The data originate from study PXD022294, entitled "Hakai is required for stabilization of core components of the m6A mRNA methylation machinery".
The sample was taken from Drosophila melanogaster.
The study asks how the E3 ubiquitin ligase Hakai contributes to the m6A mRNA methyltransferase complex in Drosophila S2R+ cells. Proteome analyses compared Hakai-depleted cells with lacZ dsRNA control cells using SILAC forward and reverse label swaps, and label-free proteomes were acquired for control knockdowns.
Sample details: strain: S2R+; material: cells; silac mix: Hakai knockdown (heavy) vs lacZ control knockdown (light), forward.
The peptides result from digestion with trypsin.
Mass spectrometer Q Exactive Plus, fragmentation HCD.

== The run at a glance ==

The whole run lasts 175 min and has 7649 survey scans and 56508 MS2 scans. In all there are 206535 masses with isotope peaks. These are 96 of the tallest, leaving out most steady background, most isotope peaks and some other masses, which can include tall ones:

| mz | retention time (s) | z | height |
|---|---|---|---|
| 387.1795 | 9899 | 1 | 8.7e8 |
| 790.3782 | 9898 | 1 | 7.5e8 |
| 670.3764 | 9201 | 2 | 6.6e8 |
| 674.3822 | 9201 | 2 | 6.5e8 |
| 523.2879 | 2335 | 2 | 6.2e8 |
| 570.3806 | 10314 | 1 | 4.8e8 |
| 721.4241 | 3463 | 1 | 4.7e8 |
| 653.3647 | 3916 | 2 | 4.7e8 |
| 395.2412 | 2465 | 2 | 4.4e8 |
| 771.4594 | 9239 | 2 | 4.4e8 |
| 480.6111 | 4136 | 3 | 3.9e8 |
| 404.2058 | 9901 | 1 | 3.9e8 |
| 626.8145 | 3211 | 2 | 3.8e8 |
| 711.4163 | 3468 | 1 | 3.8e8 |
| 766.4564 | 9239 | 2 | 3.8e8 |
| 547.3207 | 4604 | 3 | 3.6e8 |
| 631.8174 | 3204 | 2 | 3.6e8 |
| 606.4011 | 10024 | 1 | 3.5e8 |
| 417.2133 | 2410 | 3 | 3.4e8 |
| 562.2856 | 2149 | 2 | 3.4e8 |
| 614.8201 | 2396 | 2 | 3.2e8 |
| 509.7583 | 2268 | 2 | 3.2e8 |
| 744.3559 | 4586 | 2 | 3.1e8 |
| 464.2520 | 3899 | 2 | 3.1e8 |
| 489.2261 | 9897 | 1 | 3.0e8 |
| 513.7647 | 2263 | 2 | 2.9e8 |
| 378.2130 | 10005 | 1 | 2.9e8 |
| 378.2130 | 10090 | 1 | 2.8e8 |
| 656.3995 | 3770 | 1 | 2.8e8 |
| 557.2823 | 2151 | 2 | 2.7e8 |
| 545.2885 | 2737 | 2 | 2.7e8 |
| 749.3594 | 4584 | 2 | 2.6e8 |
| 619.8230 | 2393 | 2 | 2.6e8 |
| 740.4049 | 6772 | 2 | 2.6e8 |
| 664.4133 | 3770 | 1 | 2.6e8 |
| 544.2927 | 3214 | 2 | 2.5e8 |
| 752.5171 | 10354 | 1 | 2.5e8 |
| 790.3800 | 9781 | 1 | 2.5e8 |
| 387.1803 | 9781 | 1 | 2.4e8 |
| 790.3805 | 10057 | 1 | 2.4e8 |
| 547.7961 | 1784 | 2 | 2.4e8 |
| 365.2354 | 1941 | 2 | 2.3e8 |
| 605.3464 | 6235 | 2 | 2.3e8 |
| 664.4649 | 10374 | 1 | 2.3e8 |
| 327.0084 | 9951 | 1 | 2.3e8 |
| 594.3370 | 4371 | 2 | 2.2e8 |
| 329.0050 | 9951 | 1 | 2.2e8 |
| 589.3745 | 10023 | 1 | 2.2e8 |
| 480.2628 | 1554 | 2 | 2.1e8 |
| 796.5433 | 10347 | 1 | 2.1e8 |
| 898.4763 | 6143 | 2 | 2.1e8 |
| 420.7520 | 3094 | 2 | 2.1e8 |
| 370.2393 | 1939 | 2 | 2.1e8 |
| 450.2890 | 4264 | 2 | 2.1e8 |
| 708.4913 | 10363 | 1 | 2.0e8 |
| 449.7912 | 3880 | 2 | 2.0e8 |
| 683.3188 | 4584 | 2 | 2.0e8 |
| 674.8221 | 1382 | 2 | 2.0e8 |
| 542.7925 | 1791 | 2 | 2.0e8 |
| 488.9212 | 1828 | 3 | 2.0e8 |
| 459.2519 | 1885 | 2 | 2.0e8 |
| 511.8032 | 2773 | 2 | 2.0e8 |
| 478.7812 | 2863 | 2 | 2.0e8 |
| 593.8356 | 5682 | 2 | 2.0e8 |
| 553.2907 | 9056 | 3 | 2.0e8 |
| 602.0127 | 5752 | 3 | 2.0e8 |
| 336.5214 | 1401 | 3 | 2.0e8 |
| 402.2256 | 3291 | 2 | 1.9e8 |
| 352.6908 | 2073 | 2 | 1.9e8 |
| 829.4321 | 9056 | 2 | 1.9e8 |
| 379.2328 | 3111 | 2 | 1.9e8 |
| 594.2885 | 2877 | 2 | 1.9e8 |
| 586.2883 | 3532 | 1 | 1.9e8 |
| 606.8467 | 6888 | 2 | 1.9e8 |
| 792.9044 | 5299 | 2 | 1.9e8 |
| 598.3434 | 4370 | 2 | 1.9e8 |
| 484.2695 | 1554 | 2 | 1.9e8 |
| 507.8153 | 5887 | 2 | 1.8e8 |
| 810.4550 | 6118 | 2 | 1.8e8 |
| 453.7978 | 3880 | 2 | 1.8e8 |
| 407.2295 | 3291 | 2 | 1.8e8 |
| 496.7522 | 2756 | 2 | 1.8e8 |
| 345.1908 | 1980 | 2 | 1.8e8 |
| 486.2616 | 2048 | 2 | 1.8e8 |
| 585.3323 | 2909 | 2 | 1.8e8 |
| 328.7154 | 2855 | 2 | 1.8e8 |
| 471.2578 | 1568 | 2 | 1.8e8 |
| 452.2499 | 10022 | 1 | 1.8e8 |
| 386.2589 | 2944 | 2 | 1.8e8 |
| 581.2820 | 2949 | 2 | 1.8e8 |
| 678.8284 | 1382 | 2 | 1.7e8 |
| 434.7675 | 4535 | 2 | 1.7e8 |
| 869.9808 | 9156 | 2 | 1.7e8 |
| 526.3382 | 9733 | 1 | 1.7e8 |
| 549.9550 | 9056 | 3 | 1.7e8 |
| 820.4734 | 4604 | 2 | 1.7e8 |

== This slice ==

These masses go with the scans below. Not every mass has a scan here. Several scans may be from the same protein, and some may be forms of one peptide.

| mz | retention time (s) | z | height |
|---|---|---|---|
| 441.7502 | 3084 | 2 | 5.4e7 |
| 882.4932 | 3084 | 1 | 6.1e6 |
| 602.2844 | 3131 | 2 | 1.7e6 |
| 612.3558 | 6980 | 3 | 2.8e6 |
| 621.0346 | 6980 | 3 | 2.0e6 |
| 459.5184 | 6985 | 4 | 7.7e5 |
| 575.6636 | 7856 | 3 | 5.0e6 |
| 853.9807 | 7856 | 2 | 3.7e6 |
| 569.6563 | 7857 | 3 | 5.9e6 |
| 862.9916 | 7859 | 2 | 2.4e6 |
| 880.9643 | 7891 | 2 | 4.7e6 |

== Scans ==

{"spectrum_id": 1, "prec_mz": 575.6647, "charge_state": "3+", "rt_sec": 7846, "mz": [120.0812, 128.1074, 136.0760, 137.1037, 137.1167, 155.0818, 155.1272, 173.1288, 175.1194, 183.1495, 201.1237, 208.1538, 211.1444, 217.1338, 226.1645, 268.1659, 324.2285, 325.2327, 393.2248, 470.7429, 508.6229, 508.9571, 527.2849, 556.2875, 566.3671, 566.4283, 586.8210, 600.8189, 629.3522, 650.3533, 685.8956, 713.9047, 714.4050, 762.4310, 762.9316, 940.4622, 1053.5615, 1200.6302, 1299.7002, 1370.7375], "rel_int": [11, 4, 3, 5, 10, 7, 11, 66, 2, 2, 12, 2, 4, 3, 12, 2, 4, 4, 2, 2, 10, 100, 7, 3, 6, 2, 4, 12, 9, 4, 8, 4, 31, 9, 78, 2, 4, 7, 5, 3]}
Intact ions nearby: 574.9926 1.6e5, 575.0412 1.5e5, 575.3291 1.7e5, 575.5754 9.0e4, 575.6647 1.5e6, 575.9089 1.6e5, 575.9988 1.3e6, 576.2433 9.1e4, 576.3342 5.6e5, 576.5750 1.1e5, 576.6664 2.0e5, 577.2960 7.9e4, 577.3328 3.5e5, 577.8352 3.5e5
Rank 1: SIPGLTER(+10)FELFVAK(+8)
Conf.: 0.99
Protein: Lysine--tRNA ligase (LysRS, Q8SXM8)
Peak annotations: y13+++ (508.96), y13++ (762.93), a2 (173.13), y12++ (714.41), b2 (201.12), y2 (226.16), Imm-F (120.08), y1 (155.13), y1-H2O (137.12), y10++ (629.35), y11++ (685.90), int(PG) (155.08), y3 (325.23), int(IP) (211.14), int(IP-CO) (183.15), y2-H2O (208.15), int(IPG) (268.17)

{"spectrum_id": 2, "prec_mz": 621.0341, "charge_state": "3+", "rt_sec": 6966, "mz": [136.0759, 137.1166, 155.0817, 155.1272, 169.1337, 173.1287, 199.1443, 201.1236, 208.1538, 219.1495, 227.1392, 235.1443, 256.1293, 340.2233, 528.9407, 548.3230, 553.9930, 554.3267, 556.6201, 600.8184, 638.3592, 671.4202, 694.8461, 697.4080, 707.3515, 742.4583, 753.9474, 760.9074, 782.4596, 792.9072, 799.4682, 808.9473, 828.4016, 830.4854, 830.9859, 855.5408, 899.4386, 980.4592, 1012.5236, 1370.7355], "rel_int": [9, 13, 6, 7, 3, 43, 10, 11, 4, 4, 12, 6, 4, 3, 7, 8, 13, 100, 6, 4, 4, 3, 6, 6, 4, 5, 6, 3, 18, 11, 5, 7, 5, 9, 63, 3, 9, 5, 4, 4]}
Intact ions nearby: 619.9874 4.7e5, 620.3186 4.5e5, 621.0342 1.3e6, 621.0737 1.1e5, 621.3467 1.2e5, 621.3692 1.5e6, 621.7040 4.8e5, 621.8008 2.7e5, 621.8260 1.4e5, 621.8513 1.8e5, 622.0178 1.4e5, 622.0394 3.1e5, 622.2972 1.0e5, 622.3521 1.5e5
Against scan 1, this peptide measures about 136.11 Da heavier. The peaks in common include scan 1's b2 and y1. Shifted by that mass, divided by the ion's charge: that scan's y10++ to 697.41 (y11++ here), y11++ to 753.95 (y12++ here), y12++ to 782.46 (y13++ here), y13++ to 830.99 (y14++ here), y13+++ to 554.33 (y14+++ here).
Rank 1: SIPGLTER(+10)FELFVAK(+8)K(+8)
Conf.: 0.90
Protein: Lysine--tRNA ligase (LysRS, Q8SXM8)
Peak annotations: y14+++ (554.33), y14++ (830.99), a2 (173.13), y13++ (782.46), y1-H2O (137.12), b2 (201.12), y1 (155.13), y12++ (753.95), y11++ (697.41)

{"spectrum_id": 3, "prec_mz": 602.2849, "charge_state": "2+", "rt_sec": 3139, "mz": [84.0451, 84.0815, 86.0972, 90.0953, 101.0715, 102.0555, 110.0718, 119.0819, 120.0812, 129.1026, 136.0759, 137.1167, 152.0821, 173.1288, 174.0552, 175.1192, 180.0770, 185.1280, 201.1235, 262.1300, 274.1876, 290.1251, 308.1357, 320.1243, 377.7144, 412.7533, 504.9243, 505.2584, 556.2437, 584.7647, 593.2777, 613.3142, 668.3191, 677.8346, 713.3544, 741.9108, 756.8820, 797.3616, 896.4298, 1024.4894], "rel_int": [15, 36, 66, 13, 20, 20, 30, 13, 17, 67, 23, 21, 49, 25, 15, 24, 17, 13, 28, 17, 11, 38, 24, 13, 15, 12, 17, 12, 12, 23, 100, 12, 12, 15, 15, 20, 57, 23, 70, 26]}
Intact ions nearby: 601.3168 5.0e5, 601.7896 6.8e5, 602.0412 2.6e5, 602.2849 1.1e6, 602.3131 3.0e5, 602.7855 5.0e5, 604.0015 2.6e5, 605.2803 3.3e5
Rank 1: (ac)-HQVEC(nem)PAPR
Conf.: 0.85
Protein: Lysine--tRNA ligase (LysRS, Q8SXM8)
Peak annotations: precursor-H2O++ (593.28), y7 (896.43), a1 (152.08), b2-H2O (290.13), Imm-H (110.07), y8 (1024.49), y1 (175.12), b2 (308.14), y6 (797.36), Imm-Q (101.07), Imm-E (102.06), b1 (180.08), Imm-E-H2O (84.05), y5 (668.32)

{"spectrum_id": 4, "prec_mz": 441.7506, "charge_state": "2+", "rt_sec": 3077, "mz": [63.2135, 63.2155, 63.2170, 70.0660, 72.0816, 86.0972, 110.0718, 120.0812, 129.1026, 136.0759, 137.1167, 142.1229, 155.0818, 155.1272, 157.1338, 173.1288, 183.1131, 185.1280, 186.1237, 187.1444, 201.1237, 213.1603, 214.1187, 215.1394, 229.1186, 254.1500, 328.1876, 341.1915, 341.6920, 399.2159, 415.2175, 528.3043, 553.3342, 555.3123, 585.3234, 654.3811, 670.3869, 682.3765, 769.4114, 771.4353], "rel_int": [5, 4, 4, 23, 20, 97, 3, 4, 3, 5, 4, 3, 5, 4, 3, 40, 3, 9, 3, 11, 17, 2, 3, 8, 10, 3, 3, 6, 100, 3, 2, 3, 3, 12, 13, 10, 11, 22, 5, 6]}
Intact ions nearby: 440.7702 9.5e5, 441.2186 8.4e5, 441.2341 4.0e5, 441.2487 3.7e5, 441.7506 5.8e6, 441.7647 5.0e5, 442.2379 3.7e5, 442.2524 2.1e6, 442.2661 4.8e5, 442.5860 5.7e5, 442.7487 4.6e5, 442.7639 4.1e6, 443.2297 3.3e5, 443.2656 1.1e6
Rank 1: SIPGLTER(+10)
Conf.: 0.98
Protein: Lysine--tRNA ligase (LysRS, Q8SXM8)
Peak annotations: y6++ (341.69), Imm-L/I (86.10), a2 (173.13), Imm-P (70.07), y6 (682.38), b2 (201.12), y5 (585.32), int(LT-CO) (187.14), y1 (185.13), int(LT) (215.14), int(PG) (155.08), b2-H2O (183.11), y4 (528.30), y3 (415.22)

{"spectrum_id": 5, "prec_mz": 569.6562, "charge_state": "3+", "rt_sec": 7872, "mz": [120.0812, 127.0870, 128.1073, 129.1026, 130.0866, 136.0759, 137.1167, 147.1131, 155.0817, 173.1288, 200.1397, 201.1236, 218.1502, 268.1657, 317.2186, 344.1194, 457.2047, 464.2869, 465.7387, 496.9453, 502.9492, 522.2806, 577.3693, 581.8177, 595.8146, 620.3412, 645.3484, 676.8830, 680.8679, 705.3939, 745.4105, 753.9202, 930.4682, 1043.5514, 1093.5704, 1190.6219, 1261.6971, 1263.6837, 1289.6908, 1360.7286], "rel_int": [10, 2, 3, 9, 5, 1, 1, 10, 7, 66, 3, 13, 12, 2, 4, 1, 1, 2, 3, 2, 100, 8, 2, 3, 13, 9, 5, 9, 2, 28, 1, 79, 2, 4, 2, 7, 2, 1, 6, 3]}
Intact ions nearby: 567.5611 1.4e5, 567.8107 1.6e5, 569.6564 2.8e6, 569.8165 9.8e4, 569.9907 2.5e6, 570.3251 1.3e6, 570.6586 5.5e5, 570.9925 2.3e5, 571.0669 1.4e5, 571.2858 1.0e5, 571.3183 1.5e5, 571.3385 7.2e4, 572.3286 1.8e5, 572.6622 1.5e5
Compared with scan 1, this peptide measures about 18.03 Da lighter. The peaks in common include scan 1's b2. Moved by the same mass, divided by the ion's charge: scan 1's y10++ to 620.34, y11++ to 676.88, y12++ to 705.39, y13++ to 753.92, y13+++ to 502.95.
Rank 1: SIPGLTERFELFVAK
Conf.: 0.99
Protein: Lysine--tRNA ligase (LysRS, Q8SXM8)
Peak annotations: y13+++ (502.95), y13++ (753.92), a2 (173.13), y12++ (705.39), b2 (201.12), y2 (218.15), Imm-F (120.08), y1 (147.11), y11++ (676.88), y1-H2O (129.10), y10++ (620.34), int(PG) (155.08), y1-NH3 (130.09), y3 (317.22), y2-H2O (200.14), int(IPG) (268.17), y5 (577.37), y4 (464.29), int(PG-CO) (127.09), b13++ (745.41)

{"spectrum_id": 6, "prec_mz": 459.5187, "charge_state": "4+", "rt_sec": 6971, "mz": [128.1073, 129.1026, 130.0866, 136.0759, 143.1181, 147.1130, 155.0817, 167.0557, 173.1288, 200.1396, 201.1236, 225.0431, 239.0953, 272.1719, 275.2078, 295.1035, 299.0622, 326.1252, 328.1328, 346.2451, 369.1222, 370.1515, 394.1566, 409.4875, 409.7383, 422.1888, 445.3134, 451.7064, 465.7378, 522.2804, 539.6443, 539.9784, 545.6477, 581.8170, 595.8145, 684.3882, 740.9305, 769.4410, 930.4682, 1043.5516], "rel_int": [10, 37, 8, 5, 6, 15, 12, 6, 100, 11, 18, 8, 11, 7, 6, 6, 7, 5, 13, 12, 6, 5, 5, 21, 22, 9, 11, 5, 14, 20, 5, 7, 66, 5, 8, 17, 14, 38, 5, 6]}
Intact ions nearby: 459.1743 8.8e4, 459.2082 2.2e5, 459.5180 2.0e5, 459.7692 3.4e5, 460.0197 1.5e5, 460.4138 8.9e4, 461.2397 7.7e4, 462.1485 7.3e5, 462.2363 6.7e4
Compared with scan 5, this peptide measures about 128.10 Da heavier. The peaks in common include that scan's b2 and y1. Shifted by that mass, divided by the ion's charge: that scan's y2 to 346.25 (y3 here), y3 to 445.31 (y4 here), y10++ to 684.39 (y11++ here), y11++ to 740.93 (y12++ here), y12++ to 769.44 (y13++ here).
Rank 1: SIPGLTERFELFVAKK
Conf.: 0.99
Protein: Lysine--tRNA ligase (LysRS, Q8SXM8)
Peak annotations: a2 (173.13), y14+++ (545.65), y13++ (769.44), y1-H2O (129.10), y14++++ iso1 (409.74), y14++++ (409.49), b2 (201.12), y11++ (684.39), y1 (147.11), y12++ (740.93), int(PG) (155.08), y3 (346.25), int(AK) (200.14), y4 (445.31), y1-NH3 (130.09), y2 (275.21)

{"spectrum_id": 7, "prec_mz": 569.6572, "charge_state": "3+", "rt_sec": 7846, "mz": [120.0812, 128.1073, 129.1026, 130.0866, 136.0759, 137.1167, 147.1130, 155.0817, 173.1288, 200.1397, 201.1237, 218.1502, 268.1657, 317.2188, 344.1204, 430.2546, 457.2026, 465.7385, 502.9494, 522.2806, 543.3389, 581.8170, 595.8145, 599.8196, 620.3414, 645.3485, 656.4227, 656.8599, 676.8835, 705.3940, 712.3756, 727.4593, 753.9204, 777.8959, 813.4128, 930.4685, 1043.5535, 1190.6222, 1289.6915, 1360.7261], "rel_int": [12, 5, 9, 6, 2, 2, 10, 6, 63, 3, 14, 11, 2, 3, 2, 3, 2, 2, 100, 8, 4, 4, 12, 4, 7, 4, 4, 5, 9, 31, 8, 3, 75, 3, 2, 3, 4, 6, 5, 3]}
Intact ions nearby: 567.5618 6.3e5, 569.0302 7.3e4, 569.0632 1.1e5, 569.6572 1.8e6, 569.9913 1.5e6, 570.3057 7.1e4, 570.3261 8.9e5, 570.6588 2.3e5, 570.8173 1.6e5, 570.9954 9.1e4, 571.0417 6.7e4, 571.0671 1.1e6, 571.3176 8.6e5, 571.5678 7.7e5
The same precursor as scan 5 and at about the same time. Recurring here: scan 5's y1, y2, y3, y10++, y11++, y12++, y13++ and y13+++.
Rank 1: SIPGLTERFELFVAK
Conf.: 0.99
Protein: Lysine--tRNA ligase (LysRS, Q8SXM8)
Peak annotations: y13+++ (502.95), y13++ (753.92), a2 (173.13), y12++ (705.39), b2 (201.12), Imm-F (120.08), y2 (218.15), y1 (147.11), y11++ (676.88), y1-H2O (129.10), y10++ (620.34), int(PG) (155.08), y1-NH3 (130.09), y3 (317.22), y2-H2O (200.14), int(IPG) (268.17)

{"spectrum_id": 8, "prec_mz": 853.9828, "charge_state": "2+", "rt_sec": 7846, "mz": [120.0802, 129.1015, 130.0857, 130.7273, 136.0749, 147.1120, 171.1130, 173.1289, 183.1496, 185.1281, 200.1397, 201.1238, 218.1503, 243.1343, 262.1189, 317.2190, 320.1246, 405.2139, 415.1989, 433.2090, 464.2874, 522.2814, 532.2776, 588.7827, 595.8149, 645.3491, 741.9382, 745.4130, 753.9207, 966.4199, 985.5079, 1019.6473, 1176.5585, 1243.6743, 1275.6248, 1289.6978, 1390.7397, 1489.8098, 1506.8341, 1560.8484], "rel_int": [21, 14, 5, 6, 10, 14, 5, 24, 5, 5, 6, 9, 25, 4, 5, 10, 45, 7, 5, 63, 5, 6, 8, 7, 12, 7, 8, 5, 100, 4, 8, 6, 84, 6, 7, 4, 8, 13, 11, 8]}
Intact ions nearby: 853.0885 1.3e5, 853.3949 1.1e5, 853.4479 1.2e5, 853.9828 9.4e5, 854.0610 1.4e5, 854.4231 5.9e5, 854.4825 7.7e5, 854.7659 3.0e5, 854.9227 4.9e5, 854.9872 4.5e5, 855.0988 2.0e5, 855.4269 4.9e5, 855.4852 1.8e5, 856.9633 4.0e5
Same neutral mass as scan 7, in a different charge state and at about the same time. The peaks in common include scan 7's b2, y1, y2, y3 and y13++.
Rank 1: SIPGLTERFELFVAK
Conf.: 0.90
Protein: Lysine--tRNA ligase (LysRS, Q8SXM8)
Peak annotations: y13++ (753.92), y2 (218.15), a2 (173.13), Imm-F (120.08), y1 (147.11), y1-H2O (129.10), b13 (1489.81), y13 (1506.83), y3 (317.22), b2 (201.12), b12 (1390.74), b14 (1560.85), y2-H2O (200.14), b11 (1243.67), b13++ (745.41), y1-NH3 (130.09), int(GL) (171.11), y4 (464.29), int(EL) (243.13)

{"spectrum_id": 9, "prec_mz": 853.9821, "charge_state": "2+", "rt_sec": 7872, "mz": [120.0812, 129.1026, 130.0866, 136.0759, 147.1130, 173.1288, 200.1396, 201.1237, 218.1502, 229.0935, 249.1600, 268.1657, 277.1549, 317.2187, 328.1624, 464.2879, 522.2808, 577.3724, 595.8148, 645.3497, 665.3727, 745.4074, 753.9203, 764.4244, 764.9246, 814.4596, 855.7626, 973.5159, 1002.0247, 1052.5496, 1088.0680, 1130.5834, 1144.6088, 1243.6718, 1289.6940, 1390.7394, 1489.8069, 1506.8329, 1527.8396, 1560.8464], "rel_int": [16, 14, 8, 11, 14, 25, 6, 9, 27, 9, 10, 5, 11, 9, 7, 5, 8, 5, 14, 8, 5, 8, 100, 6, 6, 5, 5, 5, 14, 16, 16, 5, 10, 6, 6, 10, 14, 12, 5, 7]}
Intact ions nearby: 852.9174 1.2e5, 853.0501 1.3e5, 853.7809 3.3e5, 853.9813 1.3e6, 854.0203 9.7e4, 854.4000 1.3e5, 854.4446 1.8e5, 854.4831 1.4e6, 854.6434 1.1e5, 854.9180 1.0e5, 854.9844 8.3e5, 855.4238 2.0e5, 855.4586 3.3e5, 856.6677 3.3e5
Same neutral mass as scan 7, at another charge and at about the same time. Shared peaks include that scan's b2, y1, y2, y3 and y13++.
Rank 1: SIPGLTERFELFVAK
Conf.: 0.90
Protein: Lysine--tRNA ligase (LysRS, Q8SXM8)
Peak annotations: y13++ (753.92), y2 (218.15), a2 (173.13), Imm-F (120.08), b13 (1489.81), y1 (147.11), y1-H2O (129.10), y13 (1506.83), b12 (1390.74), y3 (317.22), b2 (201.12), b13++ (745.41), y1-NH3 (130.09), b14 (1560.85), y2-H2O (200.14), b11 (1243.67), y4 (464.29), int(IPG) (268.17), b10 (1130.58), y5 (577.37)

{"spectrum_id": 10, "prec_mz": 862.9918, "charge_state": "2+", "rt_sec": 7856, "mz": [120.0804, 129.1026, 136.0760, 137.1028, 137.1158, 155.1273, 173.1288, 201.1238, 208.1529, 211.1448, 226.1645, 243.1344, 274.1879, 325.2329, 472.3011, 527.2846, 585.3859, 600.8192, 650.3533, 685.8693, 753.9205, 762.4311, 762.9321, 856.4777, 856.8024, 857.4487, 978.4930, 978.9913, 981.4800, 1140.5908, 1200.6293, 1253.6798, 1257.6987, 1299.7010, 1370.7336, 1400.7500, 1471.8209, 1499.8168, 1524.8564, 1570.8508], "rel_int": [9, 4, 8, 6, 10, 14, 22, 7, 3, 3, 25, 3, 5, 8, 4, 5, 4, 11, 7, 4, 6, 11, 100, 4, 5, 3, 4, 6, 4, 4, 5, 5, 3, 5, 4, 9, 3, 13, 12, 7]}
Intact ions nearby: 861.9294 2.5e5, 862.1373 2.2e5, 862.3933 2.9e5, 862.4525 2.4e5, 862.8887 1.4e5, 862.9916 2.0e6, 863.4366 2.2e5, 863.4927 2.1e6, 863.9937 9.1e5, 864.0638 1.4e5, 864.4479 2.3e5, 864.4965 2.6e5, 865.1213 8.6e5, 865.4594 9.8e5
The same neutral mass as scan 1, in a different charge state and at about the same time. Recurring here: scan 1's b2, y1, y2, y3 and y13++.
Rank 1: SIPGLTER(+10)FELFVAK(+8)
Conf.: 0.99
Protein: Lysine--tRNA ligase (LysRS, Q8SXM8)
Peak annotations: y13++ (762.93), y2 (226.16), a2 (173.13), y1 (155.13), b13 (1499.82), y13 (1524.86), y1-H2O (137.12), Imm-F (120.08), b12 (1400.75), y3 (325.23), b14 (1570.85), b2 (201.12), y13-H2O++ (753.92), b11 (1253.68), b10 (1140.59), y5 (585.39), y4 (472.30), y2-H2O (208.15), a13 (1471.82), y10 (1257.70), int(IP) (211.14), int(EL) (243.13)

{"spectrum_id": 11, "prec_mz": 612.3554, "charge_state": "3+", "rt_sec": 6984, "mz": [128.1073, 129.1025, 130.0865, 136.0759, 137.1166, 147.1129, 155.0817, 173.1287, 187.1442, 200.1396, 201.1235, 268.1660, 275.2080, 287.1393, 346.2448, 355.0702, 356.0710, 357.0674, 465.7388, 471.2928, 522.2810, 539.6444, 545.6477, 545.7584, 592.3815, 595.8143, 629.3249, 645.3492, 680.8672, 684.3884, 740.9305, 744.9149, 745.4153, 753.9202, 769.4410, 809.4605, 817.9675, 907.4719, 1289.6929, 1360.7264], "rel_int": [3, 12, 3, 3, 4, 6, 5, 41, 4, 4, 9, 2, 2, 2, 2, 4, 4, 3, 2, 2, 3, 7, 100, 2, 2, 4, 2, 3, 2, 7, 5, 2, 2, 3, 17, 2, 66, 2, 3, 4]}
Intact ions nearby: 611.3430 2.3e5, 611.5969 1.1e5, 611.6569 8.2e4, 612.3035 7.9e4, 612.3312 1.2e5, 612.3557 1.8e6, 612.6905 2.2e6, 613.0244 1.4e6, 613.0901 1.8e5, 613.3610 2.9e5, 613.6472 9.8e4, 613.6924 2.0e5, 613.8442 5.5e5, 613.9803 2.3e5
Same neutral mass as scan 6, at another charge and at about the same time. Recurring here: that scan's b2, y1, y2, y3, y11++, y12++, y13++ and y14+++.
Rank 1: SIPGLTERFELFVAKK
Conf.: 0.99
Protein: Lysine--tRNA ligase (LysRS, Q8SXM8)
Peak annotations: y14+++ (545.65), y14++ (817.97), a2 (173.13), y13++ (769.44), y1-H2O (129.10), b2 (201.12), y11++ (684.39), y1 (147.11), y12++ (740.93), int(PG) (155.08), int(AK) (200.14), y1-NH3 (130.09), y2 (275.21), y14-NH3++ (809.46), int(IPG) (268.17), y3 (346.24), y5 (592.38)

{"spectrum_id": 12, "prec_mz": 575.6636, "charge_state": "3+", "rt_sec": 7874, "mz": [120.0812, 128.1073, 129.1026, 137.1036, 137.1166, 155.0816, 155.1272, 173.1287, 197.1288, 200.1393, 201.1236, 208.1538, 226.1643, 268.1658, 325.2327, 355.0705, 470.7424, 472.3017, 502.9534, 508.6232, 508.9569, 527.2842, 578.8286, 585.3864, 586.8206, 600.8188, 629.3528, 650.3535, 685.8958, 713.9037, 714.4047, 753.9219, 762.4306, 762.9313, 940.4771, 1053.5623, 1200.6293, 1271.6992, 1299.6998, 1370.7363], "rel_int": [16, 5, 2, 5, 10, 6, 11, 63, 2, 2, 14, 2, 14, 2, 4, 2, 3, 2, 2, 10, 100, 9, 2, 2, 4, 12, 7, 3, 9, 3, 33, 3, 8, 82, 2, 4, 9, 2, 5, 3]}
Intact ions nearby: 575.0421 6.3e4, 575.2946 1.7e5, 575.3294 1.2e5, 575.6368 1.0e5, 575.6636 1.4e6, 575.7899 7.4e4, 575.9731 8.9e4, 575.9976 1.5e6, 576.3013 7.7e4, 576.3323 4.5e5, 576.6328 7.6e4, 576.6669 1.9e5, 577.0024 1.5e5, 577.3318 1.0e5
The same neutral mass as scan 10, at another charge and at about the same time. Recurring here: that scan's b2, y1, y2, y3, y4, y5 and y13++.
Rank 1: SIPGLTER(+10)FELFVAK(+8)
Conf.: 0.99
Protein: Lysine--tRNA ligase (LysRS, Q8SXM8)
Peak annotations: y13+++ (508.96), y13++ (762.93), a2 (173.13), y12++ (714.40), Imm-F (120.08), y2 (226.16), b2 (201.12), y1 (155.13), y1-H2O (137.12), y11++ (685.90), y10++ (629.35), int(PG) (155.08), y3 (325.23), y13-H2O++ (753.92), int(IPG) (268.17), y2-H2O (208.15), y5 (585.39), y9++ (578.83), y4 (472.30)

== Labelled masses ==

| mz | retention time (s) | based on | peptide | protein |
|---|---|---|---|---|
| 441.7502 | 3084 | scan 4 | SIPGLTER(+10) | LysRS |
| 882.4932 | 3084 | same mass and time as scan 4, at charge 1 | SIPGLTER(+10) | LysRS |
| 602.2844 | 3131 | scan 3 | (ac)-HQVEC(nem)PAPR | LysRS |
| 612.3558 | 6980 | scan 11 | SIPGLTERFELFVAKK | LysRS |
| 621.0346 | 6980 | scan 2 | SIPGLTER(+10)FELFVAK(+8)K(+8) | LysRS |
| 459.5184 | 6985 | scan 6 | SIPGLTERFELFVAKK | LysRS |
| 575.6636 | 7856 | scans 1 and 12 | SIPGLTER(+10)FELFVAK(+8) | LysRS |
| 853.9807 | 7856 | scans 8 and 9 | SIPGLTERFELFVAK | LysRS |
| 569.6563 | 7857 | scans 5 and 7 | SIPGLTERFELFVAK | LysRS |
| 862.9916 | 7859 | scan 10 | SIPGLTER(+10)FELFVAK(+8) | LysRS |
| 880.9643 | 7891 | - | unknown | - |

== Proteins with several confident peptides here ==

- Scans 1, 2, 3, 4, 5, 6, 7, 8, 9, 10, 11 and 12: 4 peptides of Lysine--tRNA ligase (LysRS, Q8SXM8). These scans cover residues 413-421 and 461-476 of its 574 residues.